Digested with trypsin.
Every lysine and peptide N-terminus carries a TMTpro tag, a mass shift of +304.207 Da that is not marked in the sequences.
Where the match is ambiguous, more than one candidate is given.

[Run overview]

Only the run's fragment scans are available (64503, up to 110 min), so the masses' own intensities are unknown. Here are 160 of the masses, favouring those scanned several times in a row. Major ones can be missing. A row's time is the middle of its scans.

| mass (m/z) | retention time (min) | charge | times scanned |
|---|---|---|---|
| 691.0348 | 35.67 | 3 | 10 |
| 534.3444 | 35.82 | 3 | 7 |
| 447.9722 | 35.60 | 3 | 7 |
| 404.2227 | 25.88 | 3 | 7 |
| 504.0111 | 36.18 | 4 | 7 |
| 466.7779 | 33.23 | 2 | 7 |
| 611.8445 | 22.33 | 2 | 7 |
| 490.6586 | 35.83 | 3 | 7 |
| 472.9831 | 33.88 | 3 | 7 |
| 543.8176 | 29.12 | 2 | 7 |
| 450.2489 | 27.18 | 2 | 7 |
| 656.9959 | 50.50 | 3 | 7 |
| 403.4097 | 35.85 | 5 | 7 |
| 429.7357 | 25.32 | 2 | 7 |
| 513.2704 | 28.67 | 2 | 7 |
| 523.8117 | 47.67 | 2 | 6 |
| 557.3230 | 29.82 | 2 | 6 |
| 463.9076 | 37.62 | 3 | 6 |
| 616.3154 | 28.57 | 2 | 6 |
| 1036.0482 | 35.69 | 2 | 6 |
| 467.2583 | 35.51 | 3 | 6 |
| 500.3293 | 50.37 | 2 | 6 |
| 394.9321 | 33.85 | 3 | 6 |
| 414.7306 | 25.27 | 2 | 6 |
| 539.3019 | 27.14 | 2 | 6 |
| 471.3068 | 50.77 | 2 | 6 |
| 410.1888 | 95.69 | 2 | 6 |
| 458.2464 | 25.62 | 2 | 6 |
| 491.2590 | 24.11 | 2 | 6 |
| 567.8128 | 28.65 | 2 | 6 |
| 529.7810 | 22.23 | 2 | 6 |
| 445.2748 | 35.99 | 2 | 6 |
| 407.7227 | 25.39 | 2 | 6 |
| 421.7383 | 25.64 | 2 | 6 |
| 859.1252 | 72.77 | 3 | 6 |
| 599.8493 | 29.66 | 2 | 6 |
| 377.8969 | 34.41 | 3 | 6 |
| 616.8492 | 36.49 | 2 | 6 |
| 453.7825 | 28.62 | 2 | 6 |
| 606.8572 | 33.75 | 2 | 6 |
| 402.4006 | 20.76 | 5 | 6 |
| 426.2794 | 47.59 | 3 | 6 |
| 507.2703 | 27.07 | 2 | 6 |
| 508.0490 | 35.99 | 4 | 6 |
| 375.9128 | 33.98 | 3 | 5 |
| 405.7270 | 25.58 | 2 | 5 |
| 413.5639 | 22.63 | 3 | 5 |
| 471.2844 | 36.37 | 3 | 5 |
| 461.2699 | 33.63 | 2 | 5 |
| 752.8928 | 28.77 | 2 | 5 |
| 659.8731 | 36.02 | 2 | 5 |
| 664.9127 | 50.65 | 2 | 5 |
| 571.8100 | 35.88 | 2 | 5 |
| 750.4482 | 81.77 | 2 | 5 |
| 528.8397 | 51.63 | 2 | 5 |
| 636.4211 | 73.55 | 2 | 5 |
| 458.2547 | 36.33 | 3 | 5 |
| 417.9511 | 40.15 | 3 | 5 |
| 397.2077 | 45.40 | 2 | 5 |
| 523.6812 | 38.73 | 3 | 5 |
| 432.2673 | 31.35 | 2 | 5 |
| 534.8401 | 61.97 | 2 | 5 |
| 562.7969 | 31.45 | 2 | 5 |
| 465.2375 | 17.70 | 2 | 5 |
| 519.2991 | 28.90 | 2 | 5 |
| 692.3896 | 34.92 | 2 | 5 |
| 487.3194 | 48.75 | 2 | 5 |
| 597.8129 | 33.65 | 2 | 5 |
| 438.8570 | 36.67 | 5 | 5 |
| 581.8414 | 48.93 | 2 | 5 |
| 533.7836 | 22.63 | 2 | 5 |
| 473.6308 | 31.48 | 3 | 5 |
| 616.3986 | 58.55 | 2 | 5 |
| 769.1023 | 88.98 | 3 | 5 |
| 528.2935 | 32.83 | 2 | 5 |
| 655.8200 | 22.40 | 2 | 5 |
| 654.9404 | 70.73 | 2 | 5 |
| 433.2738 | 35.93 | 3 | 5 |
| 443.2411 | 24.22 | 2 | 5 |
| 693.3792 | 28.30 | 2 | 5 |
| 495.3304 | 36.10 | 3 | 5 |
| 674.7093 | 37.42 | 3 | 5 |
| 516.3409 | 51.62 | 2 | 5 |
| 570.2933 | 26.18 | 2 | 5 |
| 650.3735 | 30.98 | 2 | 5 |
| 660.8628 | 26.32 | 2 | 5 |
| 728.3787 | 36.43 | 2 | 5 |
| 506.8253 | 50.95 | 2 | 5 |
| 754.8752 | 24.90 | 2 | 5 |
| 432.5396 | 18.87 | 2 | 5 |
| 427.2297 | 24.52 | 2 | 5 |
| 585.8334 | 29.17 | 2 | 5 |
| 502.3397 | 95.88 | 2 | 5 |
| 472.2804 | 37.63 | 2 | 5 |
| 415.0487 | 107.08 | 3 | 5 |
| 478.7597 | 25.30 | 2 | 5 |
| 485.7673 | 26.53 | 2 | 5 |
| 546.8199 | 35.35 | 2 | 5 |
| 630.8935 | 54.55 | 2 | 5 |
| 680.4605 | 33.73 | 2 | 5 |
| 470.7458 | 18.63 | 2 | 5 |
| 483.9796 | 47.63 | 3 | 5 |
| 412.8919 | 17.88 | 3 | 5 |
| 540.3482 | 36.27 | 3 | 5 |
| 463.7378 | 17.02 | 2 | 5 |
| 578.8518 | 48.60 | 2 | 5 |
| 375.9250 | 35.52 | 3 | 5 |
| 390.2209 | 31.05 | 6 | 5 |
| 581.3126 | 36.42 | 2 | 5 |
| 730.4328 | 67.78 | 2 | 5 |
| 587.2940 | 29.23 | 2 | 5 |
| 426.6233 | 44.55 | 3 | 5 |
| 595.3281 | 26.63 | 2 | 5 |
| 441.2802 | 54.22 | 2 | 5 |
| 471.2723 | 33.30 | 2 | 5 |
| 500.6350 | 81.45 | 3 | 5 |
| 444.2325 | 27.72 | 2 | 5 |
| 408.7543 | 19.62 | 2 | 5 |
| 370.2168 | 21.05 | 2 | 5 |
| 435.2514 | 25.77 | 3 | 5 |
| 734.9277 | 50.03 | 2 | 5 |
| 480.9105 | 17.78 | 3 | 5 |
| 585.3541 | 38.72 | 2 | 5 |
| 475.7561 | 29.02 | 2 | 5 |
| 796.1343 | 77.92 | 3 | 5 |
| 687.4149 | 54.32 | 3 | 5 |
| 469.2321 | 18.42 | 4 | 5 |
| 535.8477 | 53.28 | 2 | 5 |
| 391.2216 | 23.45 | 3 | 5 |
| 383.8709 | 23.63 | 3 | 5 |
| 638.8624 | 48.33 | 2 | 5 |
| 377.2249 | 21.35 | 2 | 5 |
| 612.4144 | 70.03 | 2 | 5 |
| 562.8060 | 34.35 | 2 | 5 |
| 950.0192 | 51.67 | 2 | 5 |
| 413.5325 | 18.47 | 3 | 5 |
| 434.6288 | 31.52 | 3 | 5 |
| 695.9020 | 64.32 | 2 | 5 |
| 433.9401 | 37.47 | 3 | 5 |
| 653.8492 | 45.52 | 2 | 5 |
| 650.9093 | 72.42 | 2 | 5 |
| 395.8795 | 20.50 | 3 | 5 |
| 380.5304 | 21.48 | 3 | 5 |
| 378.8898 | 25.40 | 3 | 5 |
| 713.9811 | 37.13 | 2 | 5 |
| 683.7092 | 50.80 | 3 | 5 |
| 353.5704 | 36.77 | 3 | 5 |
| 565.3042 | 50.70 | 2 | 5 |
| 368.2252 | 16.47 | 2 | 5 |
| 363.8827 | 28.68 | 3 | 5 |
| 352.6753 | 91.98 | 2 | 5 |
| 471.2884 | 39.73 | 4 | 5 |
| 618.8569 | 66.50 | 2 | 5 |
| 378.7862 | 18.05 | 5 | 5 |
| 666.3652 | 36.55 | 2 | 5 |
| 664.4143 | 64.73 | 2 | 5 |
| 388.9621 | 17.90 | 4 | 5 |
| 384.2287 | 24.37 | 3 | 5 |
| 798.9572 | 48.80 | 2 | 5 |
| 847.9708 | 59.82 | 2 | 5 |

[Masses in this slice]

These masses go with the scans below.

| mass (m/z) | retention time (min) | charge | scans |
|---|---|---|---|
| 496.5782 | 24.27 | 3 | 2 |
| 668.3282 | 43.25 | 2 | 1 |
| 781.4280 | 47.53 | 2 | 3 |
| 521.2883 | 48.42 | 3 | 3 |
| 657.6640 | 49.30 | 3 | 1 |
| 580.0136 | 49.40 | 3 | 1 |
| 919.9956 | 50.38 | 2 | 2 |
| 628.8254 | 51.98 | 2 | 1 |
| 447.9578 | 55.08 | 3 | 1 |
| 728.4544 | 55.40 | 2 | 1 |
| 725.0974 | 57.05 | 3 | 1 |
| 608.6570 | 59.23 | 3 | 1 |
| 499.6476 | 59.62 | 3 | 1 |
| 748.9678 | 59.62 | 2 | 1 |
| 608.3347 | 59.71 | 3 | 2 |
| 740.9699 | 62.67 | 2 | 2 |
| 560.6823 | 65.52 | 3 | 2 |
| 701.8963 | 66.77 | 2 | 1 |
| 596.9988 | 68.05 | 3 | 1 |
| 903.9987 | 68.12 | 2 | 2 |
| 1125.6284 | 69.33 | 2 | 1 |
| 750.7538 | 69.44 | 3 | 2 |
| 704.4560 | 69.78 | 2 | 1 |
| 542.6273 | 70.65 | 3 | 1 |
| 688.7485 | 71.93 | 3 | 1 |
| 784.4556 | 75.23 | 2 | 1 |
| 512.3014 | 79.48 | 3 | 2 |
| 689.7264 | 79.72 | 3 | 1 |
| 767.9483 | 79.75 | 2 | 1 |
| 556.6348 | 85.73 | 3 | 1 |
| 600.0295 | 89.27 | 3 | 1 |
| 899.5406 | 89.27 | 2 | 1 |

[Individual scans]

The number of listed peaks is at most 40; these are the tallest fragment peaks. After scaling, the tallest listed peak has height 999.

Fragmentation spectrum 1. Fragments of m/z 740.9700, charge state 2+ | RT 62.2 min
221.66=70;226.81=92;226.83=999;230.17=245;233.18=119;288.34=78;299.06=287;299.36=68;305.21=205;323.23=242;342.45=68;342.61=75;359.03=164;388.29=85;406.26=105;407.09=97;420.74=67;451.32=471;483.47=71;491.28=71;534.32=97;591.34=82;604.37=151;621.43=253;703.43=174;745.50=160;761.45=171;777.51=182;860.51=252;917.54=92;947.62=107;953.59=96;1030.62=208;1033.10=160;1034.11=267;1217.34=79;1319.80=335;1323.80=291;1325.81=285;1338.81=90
Sequences that fit: {"TQGLGVGLK": "near certain"}
Matched peaks: cleaved tag = 305.21 | b1 = 406.26 | y1 = 451.32 | b2 = 534.32 | b3 = 591.34 | y3 = 621.43 | b5 = 761.45 | y5 = 777.51 | b6 = 860.51 | b7 = 917.54 | y7 = 947.62 | b8 = 1030.62

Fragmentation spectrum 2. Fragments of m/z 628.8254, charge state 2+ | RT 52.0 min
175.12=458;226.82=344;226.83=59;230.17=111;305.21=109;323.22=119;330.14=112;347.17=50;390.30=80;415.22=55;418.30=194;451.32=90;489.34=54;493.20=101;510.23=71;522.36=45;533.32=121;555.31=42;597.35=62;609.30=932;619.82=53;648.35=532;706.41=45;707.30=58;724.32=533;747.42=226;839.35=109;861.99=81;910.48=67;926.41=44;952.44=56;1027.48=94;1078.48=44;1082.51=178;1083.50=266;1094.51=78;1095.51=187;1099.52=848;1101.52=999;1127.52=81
Sequences that fit: {"LDDVYGDR": "near certain"}
Matched peaks: y1 = 175.12 | cleaved tag = 305.21 | y3-NH3 = 330.14 | y3 = 347.17 | a1 = 390.30 | b1 = 418.30 | y4-NH3 = 493.20 | y4 = 510.23 | b2 = 533.32 | y5 = 609.30 | parent-H2O++ = 619.82 | b3 = 648.35 | y6-NH3 = 707.30 | y6 = 724.32 | b4 = 747.42 | y7 = 839.35 | b5 = 910.48

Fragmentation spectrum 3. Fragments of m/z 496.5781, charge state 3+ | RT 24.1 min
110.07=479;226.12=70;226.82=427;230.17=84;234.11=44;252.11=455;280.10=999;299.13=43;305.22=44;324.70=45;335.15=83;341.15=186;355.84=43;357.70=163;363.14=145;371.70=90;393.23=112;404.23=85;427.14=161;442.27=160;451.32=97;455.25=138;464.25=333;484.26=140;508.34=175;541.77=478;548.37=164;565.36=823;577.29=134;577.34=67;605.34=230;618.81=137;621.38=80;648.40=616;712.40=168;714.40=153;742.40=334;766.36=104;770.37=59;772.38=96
Sequences that fit: {"HYHPQDATTN": "near certain"}
Matched peaks: immonium H = 110.07 | y2 = 234.11 | cleaved tag = 305.22 | int PQD = 341.15 | b3++ = 371.70 | b1 = 442.27 | b5++ = 484.26 | b6++ = 541.77 | b7++ = 577.29 | a2 = 577.34 | b2 = 605.34 | b8-H2O++ = 618.81 | a3 = 714.40 | b3 = 742.40

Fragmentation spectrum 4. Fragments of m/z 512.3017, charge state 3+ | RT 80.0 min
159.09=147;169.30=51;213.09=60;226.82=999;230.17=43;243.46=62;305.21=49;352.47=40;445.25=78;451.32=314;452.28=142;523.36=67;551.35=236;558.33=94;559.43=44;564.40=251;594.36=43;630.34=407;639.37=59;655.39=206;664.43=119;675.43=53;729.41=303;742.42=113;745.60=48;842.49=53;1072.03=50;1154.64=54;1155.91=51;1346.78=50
Sequences that fit: {"FVLESPLVNGR": "near certain"}
Matched peaks: cleaved tag = 305.21 | y4 = 445.25 | b1 = 452.28 | a2 = 523.36 | b2 = 551.35 | y5 = 558.33 | y6 = 655.39 | b3 = 664.43 | y7 = 742.42

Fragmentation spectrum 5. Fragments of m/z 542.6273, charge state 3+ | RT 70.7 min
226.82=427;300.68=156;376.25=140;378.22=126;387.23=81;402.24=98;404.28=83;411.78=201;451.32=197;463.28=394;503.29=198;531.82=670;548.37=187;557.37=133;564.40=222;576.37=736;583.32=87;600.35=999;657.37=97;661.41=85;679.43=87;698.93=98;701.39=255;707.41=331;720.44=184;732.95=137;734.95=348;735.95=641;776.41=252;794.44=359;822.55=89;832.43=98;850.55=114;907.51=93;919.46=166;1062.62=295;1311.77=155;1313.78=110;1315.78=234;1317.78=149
Sequences that fit: {"ASLMSMTPTLNR": "near certain"}
Matched peaks: y5++ = 300.68 | b1 = 376.25 | y3 = 402.24 | b2 = 463.28 | y4 = 503.29 | a3 = 548.37 | b3 = 576.37 | y5-NH3 = 583.32 | y5 = 600.35 | y6 = 701.39 | b4 = 707.41 | b5 = 794.44 | y7 = 832.43 | y8 = 919.46

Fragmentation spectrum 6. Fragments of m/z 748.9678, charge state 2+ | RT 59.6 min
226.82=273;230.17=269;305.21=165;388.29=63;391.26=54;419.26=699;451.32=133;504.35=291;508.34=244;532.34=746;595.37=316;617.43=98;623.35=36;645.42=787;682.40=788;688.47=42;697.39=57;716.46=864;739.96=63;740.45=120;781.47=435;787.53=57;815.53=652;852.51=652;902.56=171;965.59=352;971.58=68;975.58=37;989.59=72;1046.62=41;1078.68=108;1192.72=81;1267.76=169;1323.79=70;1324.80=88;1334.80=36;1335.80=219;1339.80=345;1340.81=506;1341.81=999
Sequences that fit: {"NIIAVSSGK": "near certain"}
Matched peaks: cleaved tag = 305.21 | a1 = 391.26 | b1 = 419.26 | y1 = 451.32 | a2 = 504.35 | y2 = 508.34 | b2 = 532.34 | y3 = 595.37 | a3 = 617.43 | b3 = 645.42 | y4 = 682.40 | a4 = 688.47 | b4 = 716.46 | parent-H2O++ = 739.96 | parent-NH3++ = 740.45 | y5 = 781.47 | a5 = 787.53 | b5 = 815.53 | y6 = 852.51 | b6 = 902.56 | y7 = 965.59 | b7-H2O = 971.58 | b7 = 989.59 | b8 = 1046.62 | y8 = 1078.68

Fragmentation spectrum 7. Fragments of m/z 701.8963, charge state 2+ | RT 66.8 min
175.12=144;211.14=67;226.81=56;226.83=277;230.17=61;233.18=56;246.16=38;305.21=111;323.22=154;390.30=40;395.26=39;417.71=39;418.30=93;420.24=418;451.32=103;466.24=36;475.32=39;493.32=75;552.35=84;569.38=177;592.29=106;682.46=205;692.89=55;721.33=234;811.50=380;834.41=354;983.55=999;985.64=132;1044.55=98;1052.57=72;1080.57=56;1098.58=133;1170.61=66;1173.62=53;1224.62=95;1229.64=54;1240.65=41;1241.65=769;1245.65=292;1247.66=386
Sequences that fit: unidentified

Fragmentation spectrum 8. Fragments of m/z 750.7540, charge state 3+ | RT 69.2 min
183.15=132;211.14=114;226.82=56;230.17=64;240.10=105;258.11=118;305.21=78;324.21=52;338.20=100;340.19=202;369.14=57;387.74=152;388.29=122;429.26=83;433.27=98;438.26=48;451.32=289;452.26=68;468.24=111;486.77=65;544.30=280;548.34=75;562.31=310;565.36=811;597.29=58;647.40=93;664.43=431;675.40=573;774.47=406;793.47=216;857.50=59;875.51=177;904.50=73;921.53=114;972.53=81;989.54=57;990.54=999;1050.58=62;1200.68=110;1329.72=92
Sequences that fit: {"QEIVTDPLEQEVNK": "near certain"}
Matched peaks: int PL-CO = 183.15 | int PL = 211.14 | int EQ-H2O = 240.10 | int EQ = 258.11 | cleaved tag = 305.21 | y3-NH3++ = 324.21 | int PLE = 340.19 | b1 = 433.27 | y1 = 451.32 | y5-H2O++ = 452.26 | int PLEQ = 468.24 | b2-H2O = 544.30 | y2-NH3 = 548.34 | b2 = 562.31 | y2 = 565.36 | int PLEQE = 597.29 | a3 = 647.40 | y3 = 664.43 | b3 = 675.40 | b4 = 774.47 | y4 = 793.47 | b5-H2O = 857.50 | b5 = 875.51 | y5-NH3 = 904.50 | y5 = 921.53 | b6-H2O = 972.53 | b6 = 990.54 | y6 = 1050.58 | b8 = 1200.68 | b9 = 1329.72

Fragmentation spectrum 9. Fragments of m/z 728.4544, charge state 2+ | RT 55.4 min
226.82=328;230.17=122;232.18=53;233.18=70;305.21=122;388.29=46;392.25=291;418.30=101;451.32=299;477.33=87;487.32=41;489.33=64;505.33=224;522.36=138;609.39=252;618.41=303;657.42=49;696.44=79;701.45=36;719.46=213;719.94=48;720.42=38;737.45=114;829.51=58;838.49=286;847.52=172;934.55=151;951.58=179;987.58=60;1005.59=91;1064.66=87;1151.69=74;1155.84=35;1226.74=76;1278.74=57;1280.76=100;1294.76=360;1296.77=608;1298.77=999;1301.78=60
Sequences that fit: {"SILTQSAK": "near certain"}
Matched peaks: cleaved tag = 305.21 | b1 = 392.25 | y1 = 451.32 | a2 = 477.33 | b2-H2O = 487.32 | b2 = 505.33 | y2 = 522.36 | y3 = 609.39 | b3 = 618.41 | b4-H2O = 701.45 | b4 = 719.46 | parent-NH3++ = 719.94 | y4-NH3 = 720.42 | y4 = 737.45 | b5-H2O = 829.51 | y5 = 838.49 | b5 = 847.52 | b6 = 934.55 | y6 = 951.58 | b7-H2O = 987.58 | b7 = 1005.59 | y7 = 1064.66

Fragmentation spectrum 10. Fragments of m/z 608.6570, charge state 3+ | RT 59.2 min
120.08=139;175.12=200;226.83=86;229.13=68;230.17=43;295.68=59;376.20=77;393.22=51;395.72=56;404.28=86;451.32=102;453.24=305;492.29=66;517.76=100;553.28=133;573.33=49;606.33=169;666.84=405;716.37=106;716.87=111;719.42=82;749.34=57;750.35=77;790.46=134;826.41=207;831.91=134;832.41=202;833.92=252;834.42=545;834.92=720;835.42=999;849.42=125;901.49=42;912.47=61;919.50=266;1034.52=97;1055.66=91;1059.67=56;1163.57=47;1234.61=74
Sequences that fit: {"ERAEDEAINVFAR": "near certain"}
Matched peaks: immonium F = 120.08 | y1 = 175.12 | y2-NH3 = 229.13 | b2++ = 295.68 | y3-NH3 = 376.20 | y3 = 393.22 | b4++ = 395.72 | b5++ = 453.24 | y4 = 492.29 | b6++ = 517.76 | b7++ = 553.28 | b2-NH3 = 573.33 | y5 = 606.33 | b9++ = 666.84 | b10++ = 716.37 | b10++ M+1 = 716.87 | y6 = 719.42 | y7 = 790.46 | y8-H2O = 901.49 | parent++ = 912.47 | y8 = 919.50 | y10 = 1163.57 | y11 = 1234.61

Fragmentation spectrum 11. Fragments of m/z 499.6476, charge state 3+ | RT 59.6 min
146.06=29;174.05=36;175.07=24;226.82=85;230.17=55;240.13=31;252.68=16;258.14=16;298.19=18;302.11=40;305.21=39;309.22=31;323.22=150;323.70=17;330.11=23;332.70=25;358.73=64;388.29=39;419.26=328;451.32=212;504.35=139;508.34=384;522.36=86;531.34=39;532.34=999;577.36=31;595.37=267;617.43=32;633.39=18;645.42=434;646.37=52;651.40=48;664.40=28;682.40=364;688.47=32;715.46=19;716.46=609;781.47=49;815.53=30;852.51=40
The same neutral mass as scan 6, in a different charge state and at about the same time. The peaks in common include scan 6's b4, b5, y1, y2, y3, y4, y5 and y6.
Sequences that fit: {"NIIAVSSGK": "near certain"}
Matched peaks: int SS = 175.07 | int AVS-H2O = 240.13 | int AVS = 258.14 | y3++ = 298.19 | cleaved tag = 305.21 | y4-H2O++ = 332.70 | b1 = 419.26 | y1 = 451.32 | a2 = 504.35 | y2 = 508.34 | b2 = 532.34 | y3-H2O = 577.36 | y3 = 595.37 | a3 = 617.43 | b3 = 645.42 | y4-H2O = 664.40 | y4 = 682.40 | a4 = 688.47 | b4 = 716.46 | y5 = 781.47 | b5 = 815.53 | y6 = 852.51

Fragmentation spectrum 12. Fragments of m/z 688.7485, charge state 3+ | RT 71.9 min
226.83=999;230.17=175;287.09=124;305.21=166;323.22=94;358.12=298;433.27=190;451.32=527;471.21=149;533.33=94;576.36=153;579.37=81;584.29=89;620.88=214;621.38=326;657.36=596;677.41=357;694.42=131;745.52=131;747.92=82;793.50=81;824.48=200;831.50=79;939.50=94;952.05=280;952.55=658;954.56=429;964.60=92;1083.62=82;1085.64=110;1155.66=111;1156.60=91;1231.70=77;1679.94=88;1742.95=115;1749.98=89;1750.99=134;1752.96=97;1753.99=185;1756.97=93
Sequences that fit: {"QFLKDFPEK": "near certain"}
Matched peaks: cleaved tag = 305.21 | b1 = 433.27 | y1 = 451.32 | b5++ = 620.88 | b5++ M+1 = 621.38 | y3 = 677.41 | b6++ = 694.42 | y4 = 824.48 | y5 = 939.50

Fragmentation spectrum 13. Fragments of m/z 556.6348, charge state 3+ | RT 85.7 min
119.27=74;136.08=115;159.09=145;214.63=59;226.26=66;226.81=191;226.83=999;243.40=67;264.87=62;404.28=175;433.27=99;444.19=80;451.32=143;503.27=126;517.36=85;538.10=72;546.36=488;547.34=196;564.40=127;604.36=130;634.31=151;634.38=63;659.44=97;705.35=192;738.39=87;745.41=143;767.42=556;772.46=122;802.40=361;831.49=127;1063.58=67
Sequences that fit: {"VFTDVPAMAWAR": "near certain"}
Matched peaks: immonium W = 159.09 | b1 = 404.28 | y4 = 503.27 | y5 = 634.31 | b3-H2O = 634.38 | y6 = 705.35 | b4 = 767.42 | y7 = 802.40

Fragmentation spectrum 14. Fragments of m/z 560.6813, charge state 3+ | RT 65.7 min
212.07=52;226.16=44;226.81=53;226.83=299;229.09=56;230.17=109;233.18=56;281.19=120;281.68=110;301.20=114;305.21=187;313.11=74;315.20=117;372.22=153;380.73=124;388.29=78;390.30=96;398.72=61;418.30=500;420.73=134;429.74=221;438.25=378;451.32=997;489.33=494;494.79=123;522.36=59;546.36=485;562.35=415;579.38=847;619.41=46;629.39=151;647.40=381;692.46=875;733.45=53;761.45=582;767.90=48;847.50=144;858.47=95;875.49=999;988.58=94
Sequences that fit: {"LAGTNNILQK": "near certain"}
Matched peaks: y1++ = 226.16 | int NN = 229.09 | y2-NH3++ = 281.68 | cleaved tag = 305.21 | a1 = 390.30 | b1 = 418.30 | y1 = 451.32 | b2 = 489.33 | b3 = 546.36 | y2-NH3 = 562.35 | y2 = 579.38 | a4 = 619.41 | b4-H2O = 629.39 | b4 = 647.40 | y3 = 692.46 | a5 = 733.45 | b5 = 761.45 | a6 = 847.50 | b6-NH3 = 858.47 | b6 = 875.49 | b7 = 988.58

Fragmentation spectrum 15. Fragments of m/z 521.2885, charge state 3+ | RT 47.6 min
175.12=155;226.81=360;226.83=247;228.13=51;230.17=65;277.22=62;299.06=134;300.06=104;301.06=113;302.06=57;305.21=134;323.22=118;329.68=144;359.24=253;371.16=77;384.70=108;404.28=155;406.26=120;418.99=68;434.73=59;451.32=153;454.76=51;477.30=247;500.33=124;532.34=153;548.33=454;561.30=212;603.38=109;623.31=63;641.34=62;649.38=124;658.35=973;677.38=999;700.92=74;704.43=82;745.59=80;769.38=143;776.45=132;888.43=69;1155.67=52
Sequences that fit: {"TAAEVQPSDALR": "near certain"}
Matched peaks: y1 = 175.12 | int VQ = 228.13 | cleaved tag = 305.21 | y6++ = 329.68 | y3 = 359.24 | int PSDA = 371.16 | y7-H2O++ = 384.70 | b1 = 406.26 | y8-NH3++ = 434.73 | b2 = 477.30 | b3 = 548.33 | y5 = 561.30 | a4 = 649.38 | y6 = 658.35 | b4 = 677.38 | y7-NH3 = 769.38 | b5 = 776.45

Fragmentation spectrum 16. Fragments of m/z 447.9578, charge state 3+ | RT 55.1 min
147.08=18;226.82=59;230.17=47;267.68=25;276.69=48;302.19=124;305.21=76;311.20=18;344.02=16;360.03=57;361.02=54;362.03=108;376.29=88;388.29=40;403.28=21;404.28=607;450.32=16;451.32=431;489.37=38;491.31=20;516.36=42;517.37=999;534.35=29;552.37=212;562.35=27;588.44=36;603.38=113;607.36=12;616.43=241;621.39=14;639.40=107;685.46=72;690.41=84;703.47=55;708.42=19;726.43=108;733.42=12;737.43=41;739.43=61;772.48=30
Sequences that fit: {"VLVSSTK": "near certain"}
Matched peaks: y2-H2O++ = 267.68 | y2++ = 276.69 | cleaved tag = 305.21 | y3-H2O++ = 311.20 | a1 = 376.29 | b1 = 404.28 | y1 = 451.32 | a2 = 489.37 | b2 = 517.37 | y2-H2O = 534.35 | y2 = 552.37 | a3 = 588.44 | b3 = 616.43 | y3-H2O = 621.39 | y3 = 639.40 | b4-H2O = 685.46 | b4 = 703.47 | y4-H2O = 708.42 | y4 = 726.43 | b5-H2O = 772.48

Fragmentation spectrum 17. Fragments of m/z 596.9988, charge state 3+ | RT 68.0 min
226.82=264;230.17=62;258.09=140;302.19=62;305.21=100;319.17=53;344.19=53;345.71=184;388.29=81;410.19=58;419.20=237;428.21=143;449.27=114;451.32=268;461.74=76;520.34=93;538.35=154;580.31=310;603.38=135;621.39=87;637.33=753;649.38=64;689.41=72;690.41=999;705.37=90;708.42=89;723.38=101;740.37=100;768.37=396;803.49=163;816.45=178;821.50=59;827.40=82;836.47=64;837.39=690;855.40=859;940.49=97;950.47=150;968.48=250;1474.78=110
Sequences that fit: {"SGMGMSIIST[-18.0106]SK": "very likely"}
Matched peaks: y3-H2O++ = 302.19 | cleaved tag = 305.21 | y4-H2O++ = 345.71 | b2 = 449.27 | y1 = 451.32 | y2-H2O = 520.34 | y2 = 538.35 | b3 = 580.31 | y3-H2O = 603.38 | y3 = 621.39 | b4 = 637.33 | y4-H2O = 690.41 | y4 = 708.42 | a5 = 740.37 | b5 = 768.37 | y5-H2O = 803.49 | y5 = 821.50 | a6 = 827.40 | b6-H2O = 837.39 | b6 = 855.40 | a7 = 940.49 | b7-H2O = 950.47 | b7 = 968.48

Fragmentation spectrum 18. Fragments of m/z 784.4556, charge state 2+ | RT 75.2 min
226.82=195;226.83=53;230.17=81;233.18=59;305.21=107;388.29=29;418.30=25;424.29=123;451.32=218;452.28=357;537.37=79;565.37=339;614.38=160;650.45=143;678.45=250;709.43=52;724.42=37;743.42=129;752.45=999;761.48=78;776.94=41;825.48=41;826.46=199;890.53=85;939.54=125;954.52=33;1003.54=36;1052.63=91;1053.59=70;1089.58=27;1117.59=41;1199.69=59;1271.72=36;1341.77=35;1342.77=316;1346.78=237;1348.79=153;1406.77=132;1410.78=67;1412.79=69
Sequences that fit: {"FIIM[+15.9949]EYK": "near certain"}
Matched peaks: cleaved tag = 305.21 | a1 = 424.29 | y1 = 451.32 | b1 = 452.28 | a2 = 537.37 | b2 = 565.37 | y2 = 614.38 | a3 = 650.45 | b3 = 678.45 | y3 = 743.42 | parent-CH4SO++ = 752.45 | b4-CH4SO = 761.48 | b4 = 825.48 | y4-CH4SO = 826.46 | b5-CH4SO = 890.53 | y5-CH4SO = 939.54 | b5 = 954.52 | y5 = 1003.54 | y6-CH4SO = 1052.63 | b6-CH4SO = 1053.59 | b6 = 1117.59

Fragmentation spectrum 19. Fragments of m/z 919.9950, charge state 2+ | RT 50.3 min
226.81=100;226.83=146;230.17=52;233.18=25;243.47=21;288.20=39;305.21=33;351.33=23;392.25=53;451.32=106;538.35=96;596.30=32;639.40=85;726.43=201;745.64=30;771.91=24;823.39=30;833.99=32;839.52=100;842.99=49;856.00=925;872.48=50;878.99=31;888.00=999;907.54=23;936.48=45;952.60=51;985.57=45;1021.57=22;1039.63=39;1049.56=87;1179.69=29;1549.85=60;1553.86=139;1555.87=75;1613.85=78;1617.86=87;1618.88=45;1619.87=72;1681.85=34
Sequences that fit: {"SGM[+15.9949]GM[+15.9949]SIISTSK": "near certain"}
Matched peaks: cleaved tag = 305.21 | b1 = 392.25 | y1 = 451.32 | y2 = 538.35 | b3 = 596.30 | y3 = 639.40 | y4 = 726.43 | y5 = 839.52 | parent-CH4SO++ = 888.00 | b7-CH4SO = 936.48 | y6 = 952.60 | y7 = 1039.63 | b8-CH4SO = 1049.56 | y9-CH4SO = 1179.69

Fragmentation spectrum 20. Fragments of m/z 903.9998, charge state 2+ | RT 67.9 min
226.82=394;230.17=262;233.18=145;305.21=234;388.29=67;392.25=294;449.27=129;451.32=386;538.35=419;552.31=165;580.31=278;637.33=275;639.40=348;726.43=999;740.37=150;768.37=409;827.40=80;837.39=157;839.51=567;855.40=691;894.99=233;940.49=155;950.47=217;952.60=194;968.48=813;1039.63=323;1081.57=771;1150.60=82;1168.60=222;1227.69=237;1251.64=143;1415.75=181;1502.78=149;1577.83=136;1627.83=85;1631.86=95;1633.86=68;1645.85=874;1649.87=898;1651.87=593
Against scan 17, the neutral mass is about 18.01 Da heavier. The peaks in common include scan 17's b2, b3, b4, b5, b6, b7, y1 and y2. Shifted by that mass: scan 17's y3 to 639.40, y4 to 726.43, y5 to 839.51.
Sequences that fit: {"SGMGMSIISTSK": "near certain"}
Matched peaks: cleaved tag = 305.21 | b1 = 392.25 | b2 = 449.27 | y1 = 451.32 | y2 = 538.35 | a3 = 552.31 | b3 = 580.31 | b4 = 637.33 | y3 = 639.40 | y4 = 726.43 | a5 = 740.37 | b5 = 768.37 | a6 = 827.40 | b6-H2O = 837.39 | y5 = 839.51 | b6 = 855.40 | parent-H2O++ = 894.99 | a7 = 940.49 | b7-H2O = 950.47 | y6 = 952.60 | b7 = 968.48 | y7 = 1039.63 | b8 = 1081.57 | b9-H2O = 1150.60 | b9 = 1168.60 | y9 = 1227.69 | b10-H2O = 1251.64 | y11 = 1415.75

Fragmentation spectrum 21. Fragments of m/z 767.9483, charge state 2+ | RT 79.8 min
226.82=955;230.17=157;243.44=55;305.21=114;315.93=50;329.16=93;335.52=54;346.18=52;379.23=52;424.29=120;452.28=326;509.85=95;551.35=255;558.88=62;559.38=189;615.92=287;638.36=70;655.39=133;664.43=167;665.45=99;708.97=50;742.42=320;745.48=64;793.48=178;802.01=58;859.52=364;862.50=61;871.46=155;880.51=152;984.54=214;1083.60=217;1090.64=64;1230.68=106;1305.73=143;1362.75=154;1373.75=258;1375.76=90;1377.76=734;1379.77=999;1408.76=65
The same neutral mass as scan 4, in a different charge state and at about the same time. Shared peaks include that scan's b1, b2, b3, y6 and y7.
Sequences that fit: {"FVLESPLVNGR": "near certain"}
Matched peaks: cleaved tag = 305.21 | y3-NH3 = 329.16 | y3 = 346.18 | a1 = 424.29 | b1 = 452.28 | b2 = 551.35 | y6-NH3 = 638.36 | y6 = 655.39 | b3 = 664.43 | y7 = 742.42 | b4 = 793.48 | b5-H2O = 862.50 | y8 = 871.46 | b5 = 880.51 | y9 = 984.54 | y10 = 1083.60 | b7 = 1090.64

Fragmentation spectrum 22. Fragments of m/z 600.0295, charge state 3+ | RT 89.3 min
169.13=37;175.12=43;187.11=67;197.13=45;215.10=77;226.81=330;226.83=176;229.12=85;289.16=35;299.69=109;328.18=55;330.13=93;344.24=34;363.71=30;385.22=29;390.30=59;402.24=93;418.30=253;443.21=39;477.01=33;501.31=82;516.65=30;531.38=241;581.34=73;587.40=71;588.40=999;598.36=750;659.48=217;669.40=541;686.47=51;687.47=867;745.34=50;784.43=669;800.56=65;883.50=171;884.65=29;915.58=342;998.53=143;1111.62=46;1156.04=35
Sequences that fit: {"LLGVLDVDAPVLNR": "near certain"}
Matched peaks: int PV-CO = 169.13 | y1 = 175.12 | int DV-CO = 187.11 | int PV = 197.13 | int DV = 215.10 | int LD = 229.12 | y2 = 289.16 | y5++ = 299.69 | int VLD = 328.18 | int DVD = 330.13 | y3-NH3 = 385.22 | a1 = 390.30 | y3 = 402.24 | b1 = 418.30 | int LDVD = 443.21 | y4 = 501.31 | b2 = 531.38 | y5-NH3 = 581.34 | b3 = 588.40 | y5 = 598.36 | a4 = 659.48 | y6 = 669.40 | b4 = 687.47 | y7 = 784.43 | b5 = 800.56 | y8 = 883.50 | b6 = 915.58 | y9 = 998.53

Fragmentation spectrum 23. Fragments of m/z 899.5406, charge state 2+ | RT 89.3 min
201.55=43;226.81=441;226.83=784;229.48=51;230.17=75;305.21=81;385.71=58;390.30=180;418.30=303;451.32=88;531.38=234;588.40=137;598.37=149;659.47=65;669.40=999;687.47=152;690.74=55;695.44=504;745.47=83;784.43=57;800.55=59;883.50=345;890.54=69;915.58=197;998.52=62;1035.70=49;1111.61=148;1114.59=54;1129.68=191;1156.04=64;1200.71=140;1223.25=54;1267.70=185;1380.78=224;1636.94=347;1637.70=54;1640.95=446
Same neutral mass as scan 22, in a different charge state and at about the same time. Shared peaks include scan 22's b4, b5, b6, y5, y6, y7, y8 and y9.
Sequences that fit: {"LLGVLDVDAPVLNR": "near certain"}
Matched peaks: cleaved tag = 305.21 | a1 = 390.30 | b1 = 418.30 | b2 = 531.38 | b3 = 588.40 | y5 = 598.37 | a4 = 659.47 | y6 = 669.40 | b4 = 687.47 | y7 = 784.43 | b5 = 800.55 | y8 = 883.50 | parent-H2O++ = 890.54 | b6 = 915.58 | y9 = 998.52 | y10 = 1111.61 | b8 = 1129.68 | b9 = 1200.71 | y12 = 1267.70 | y13 = 1380.78

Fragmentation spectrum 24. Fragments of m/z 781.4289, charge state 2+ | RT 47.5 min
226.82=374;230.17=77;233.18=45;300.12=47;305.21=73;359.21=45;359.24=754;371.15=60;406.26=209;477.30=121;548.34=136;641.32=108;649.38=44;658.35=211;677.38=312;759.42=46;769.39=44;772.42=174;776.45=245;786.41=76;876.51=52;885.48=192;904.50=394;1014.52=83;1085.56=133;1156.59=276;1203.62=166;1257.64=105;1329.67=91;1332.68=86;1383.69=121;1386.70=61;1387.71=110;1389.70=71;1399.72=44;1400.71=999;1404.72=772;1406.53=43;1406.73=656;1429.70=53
The same neutral mass as scan 15, at another charge and at about the same time. Shared peaks include that scan's b1, b2, b3, b4, b5, y3 and y6.
Sequences that fit: {"TAAEVQPSDALR": "near certain"}
Matched peaks: int PSD = 300.12 | cleaved tag = 305.21 | y3 = 359.24 | int PSDA = 371.15 | b1 = 406.26 | b2 = 477.30 | b3 = 548.34 | y6-NH3 = 641.32 | a4 = 649.38 | y6 = 658.35 | b4 = 677.38 | y7-NH3 = 769.39 | parent-H2O++ = 772.42 | b5 = 776.45 | y7 = 786.41 | a6 = 876.51 | y8 = 885.48 | b6 = 904.50 | y9 = 1014.52 | y10 = 1085.56 | y11 = 1156.59 | b9 = 1203.62 | b10-NH3 = 1257.64

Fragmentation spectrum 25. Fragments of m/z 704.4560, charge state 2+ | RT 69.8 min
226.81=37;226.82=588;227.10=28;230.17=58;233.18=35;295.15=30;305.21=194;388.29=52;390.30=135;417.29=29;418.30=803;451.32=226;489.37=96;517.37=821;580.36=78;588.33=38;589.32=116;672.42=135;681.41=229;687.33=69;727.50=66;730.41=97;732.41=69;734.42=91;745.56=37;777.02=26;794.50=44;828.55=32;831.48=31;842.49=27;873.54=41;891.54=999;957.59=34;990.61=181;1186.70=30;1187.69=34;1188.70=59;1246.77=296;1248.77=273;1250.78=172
Sequences that fit: {"LVPLTEK": "near certain"}
Matched peaks: cleaved tag = 305.21 | a1 = 390.30 | b1 = 418.30 | y1 = 451.32 | a2 = 489.37 | b2 = 517.37 | y2 = 580.36 | y3 = 681.41 | b4 = 727.50 | y4 = 794.50 | b5 = 828.55 | y5-H2O = 873.54 | y5 = 891.54 | b6 = 957.59 | y6 = 990.61

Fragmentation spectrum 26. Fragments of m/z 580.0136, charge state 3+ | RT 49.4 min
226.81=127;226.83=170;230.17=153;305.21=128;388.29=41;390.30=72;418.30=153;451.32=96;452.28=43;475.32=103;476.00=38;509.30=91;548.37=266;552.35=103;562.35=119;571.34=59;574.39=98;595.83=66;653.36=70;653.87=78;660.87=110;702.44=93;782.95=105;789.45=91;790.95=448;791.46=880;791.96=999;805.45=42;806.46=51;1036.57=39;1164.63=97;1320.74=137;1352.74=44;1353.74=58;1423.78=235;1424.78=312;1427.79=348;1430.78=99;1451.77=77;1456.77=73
Sequences that fit: {"IGVQMSNRPK": "near certain"}
Matched peaks: cleaved tag = 305.21 | a1 = 390.30 | b1 = 418.30 | y1 = 451.32 | b2 = 475.32 | y2 = 548.37 | b3 = 574.39 | b8++ = 595.83 | y9++ = 660.87 | b4 = 702.44 | y9 = 1320.74

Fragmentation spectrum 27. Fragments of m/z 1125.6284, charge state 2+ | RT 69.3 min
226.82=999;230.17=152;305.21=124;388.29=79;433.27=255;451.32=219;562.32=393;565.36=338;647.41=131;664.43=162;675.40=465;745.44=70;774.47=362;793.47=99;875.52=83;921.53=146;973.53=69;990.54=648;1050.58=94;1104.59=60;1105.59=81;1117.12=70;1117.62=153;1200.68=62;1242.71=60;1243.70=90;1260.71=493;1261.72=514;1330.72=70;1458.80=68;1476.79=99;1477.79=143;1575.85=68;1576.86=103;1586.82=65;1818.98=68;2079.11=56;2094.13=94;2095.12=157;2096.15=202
Same neutral mass as scan 8, at another charge and at about the same time. Shared peaks include that scan's b6, b8, y1, y2, y3, y4, y5 and y6.
Sequences that fit: {"QEIVTDPLEQEVNK": "near certain"}
Matched peaks: cleaved tag = 305.21 | b1 = 433.27 | y1 = 451.32 | b2 = 562.32 | y2 = 565.36 | a3 = 647.41 | y3 = 664.43 | b3 = 675.40 | b4 = 774.47 | y4 = 793.47 | b5 = 875.52 | y5 = 921.53 | b6 = 990.54 | y6 = 1050.58 | parent-NH3++ = 1117.12 | parent-NH3++ M+1 = 1117.62 | b8 = 1200.68 | y8-H2O = 1242.71 | y8-H2O M+1 = 1243.70 | y8 = 1260.71 | y8 M+1 = 1261.72 | y10 = 1476.79 | y10 M+1 = 1477.79 | y11 = 1575.85 | y11 M+1 = 1576.86 | b11 = 1586.82

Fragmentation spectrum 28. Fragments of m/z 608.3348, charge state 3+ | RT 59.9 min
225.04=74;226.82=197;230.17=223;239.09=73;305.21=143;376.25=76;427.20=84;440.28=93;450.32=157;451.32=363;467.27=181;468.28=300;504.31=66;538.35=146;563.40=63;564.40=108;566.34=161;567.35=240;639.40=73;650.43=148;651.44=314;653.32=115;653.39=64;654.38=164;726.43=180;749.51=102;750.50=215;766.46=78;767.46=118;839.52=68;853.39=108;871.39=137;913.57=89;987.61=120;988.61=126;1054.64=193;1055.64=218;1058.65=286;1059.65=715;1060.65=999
Compared with scan 19, the neutral mass is about 15.99 Da lighter. The peaks in common include that scan's y1, y2, y3, y4 and y5.
Sequences that fit: {"SGM[+15.9949]GMSIISTSK": "very likely", "SGMGM[+15.9949]SIISTSK": "long shot"}
The doubt is over which residue is modified.
Matched peaks (best match): cleaved tag = 305.21 | y1 = 451.32 | y2 = 538.35 | y3 = 639.40 | b4 = 653.32 | y4 = 726.43 | y5 = 839.52 | b6-H2O = 853.39 | b6 = 871.39

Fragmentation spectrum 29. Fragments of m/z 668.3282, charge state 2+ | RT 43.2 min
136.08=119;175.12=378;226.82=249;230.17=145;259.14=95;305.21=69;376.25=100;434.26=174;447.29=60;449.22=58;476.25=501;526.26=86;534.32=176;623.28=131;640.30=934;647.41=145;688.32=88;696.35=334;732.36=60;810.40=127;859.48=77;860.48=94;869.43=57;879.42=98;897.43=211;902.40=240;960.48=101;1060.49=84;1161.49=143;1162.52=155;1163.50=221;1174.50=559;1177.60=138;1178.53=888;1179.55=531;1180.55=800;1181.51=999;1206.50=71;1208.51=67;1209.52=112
Sequences that fit: {"EFDNSYTR": "near certain"}
Matched peaks: immonium Y = 136.08 | y1 = 175.12 | y2-NH3 = 259.14 | cleaved tag = 305.21 | b1 = 434.26 | y4 = 526.26 | y5-NH3 = 623.28 | y5 = 640.30 | b3 = 696.35 | b4 = 810.40 | a5 = 869.43 | b5-H2O = 879.42 | b5 = 897.43 | y7 = 902.40 | b6 = 1060.49
Probably mixed in: AASIPDATER, 2+, precursor 667.86. Ions: b2 = 447.29 | y4 = 476.25 | b3 = 534.32 | b4 = 647.41 | y6 = 688.32 | b6 = 859.48

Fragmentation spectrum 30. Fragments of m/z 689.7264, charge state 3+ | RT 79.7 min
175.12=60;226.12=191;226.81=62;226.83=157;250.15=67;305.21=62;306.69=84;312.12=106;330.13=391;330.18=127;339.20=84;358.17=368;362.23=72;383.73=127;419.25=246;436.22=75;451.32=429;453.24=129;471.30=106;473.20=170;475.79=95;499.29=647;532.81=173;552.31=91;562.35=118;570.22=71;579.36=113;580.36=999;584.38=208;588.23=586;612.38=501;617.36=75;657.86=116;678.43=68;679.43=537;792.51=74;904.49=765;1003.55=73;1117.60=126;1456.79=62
Sequences that fit: {"GHIPGALNVPW[+3.9949]TELVR": "very likely"}
Matched peaks: y1 = 175.12 | int PGA = 226.12 | b2++ = 250.15 | cleaved tag = 305.21 | b3++ = 306.69 | int IPGA = 339.20 | b1 = 362.23 | b5++ = 383.73 | b6++ = 419.25 | int PGALN = 453.24 | a2 = 471.30 | b7++ = 475.79 | b2 = 499.29 | b8++ = 532.81 | int PGALNV = 552.31 | a3 = 584.38 | b3 = 612.38 | y5 = 617.36 | y7 = 904.49 | y8 = 1003.55 | y9 = 1117.60

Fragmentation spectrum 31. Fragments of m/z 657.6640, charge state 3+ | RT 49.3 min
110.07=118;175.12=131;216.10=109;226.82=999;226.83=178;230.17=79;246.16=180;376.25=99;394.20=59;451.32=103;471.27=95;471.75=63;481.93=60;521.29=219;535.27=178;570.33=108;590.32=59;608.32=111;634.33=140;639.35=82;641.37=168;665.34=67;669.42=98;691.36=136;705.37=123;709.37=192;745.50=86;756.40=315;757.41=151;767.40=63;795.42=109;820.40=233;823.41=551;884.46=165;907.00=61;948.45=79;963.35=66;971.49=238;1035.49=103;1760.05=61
Sequences that fit: {"TDSTNLSQDAVNM[+15.9949]VR": "near certain"}
Matched peaks: y1 = 175.12 | y4-CH4SO = 471.27 | b2 = 521.29 | y4 = 535.27 | y5-CH4SO = 570.33 | b3-H2O = 590.32 | b3 = 608.32 | y5 = 634.33 | y6-CH4SO = 641.37 | b4-H2O = 691.36 | y6 = 705.37 | b4 = 709.37 | y7-CH4SO = 756.40 | a5 = 795.42 | y7 = 820.40 | b5 = 823.41 | y8-CH4SO = 884.46 | y8 = 948.45 | y9-CH4SO = 971.49 | y9 = 1035.49

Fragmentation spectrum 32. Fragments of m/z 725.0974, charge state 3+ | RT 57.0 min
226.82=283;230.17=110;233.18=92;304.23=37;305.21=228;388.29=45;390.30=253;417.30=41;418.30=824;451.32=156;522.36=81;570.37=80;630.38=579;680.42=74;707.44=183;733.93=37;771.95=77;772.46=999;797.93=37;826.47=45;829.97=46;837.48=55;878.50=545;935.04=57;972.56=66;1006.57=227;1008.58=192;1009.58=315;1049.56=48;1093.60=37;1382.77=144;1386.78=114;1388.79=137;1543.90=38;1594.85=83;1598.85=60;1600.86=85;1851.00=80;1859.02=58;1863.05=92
Sequences that fit: {"LPDPSGYKGQAK": "near certain"}
Matched peaks: cleaved tag = 305.21 | a1 = 390.30 | b1 = 418.30 | y1 = 451.32 | y2 = 522.36 | y5++ = 570.37 | b3 = 630.38 | y7++ = 680.42 | y4 = 707.44 | b8++ = 733.93 | y9++ = 772.46 | b10++ = 826.47 | y10++ = 829.97 | int PSGYK = 837.48 | y11++ = 878.50 | y9 = 1543.90

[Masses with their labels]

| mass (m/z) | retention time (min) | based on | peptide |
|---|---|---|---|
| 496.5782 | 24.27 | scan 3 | HYHPQDATTN |
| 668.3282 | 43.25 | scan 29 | EFDNSYTR |
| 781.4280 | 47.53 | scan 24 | TAAEVQPSDALR |
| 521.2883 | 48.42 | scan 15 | TAAEVQPSDALR |
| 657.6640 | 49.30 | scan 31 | TDSTNLSQDAVNM[+15.9949]VR |
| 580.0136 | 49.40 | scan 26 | IGVQMSNRPK |
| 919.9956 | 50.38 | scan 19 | SGM[+15.9949]GM[+15.9949]SIISTSK |
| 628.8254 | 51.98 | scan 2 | LDDVYGDR |
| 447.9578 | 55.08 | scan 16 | VLVSSTK |
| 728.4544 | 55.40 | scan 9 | SILTQSAK |
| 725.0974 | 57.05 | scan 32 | LPDPSGYKGQAK |
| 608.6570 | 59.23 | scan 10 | ERAEDEAINVFAR |
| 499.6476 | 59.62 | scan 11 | NIIAVSSGK |
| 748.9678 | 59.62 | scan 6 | NIIAVSSGK |
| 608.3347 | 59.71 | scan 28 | SGM[+15.9949]GMSIISTSK (site uncertain) |
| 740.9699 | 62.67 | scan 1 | TQGLGVGLK |
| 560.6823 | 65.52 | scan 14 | LAGTNNILQK |
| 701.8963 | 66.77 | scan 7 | unknown |
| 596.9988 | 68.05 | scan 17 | SGMGMSIIST[-18.0106]SK |
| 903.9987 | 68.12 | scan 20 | SGMGMSIISTSK |
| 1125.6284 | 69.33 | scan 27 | QEIVTDPLEQEVNK |
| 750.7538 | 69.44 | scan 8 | QEIVTDPLEQEVNK |
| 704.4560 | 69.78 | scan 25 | LVPLTEK |
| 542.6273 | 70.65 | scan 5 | ASLMSMTPTLNR |
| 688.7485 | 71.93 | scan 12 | QFLKDFPEK |
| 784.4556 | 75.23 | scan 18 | FIIM[+15.9949]EYK |
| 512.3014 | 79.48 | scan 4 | FVLESPLVNGR |
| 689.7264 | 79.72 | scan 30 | GHIPGALNVPW[+3.9949]TELVR |
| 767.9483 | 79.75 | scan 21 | FVLESPLVNGR |
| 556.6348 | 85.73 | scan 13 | VFTDVPAMAWAR |
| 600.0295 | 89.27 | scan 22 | LLGVLDVDAPVLNR |
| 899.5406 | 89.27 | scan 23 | LLGVLDVDAPVLNR |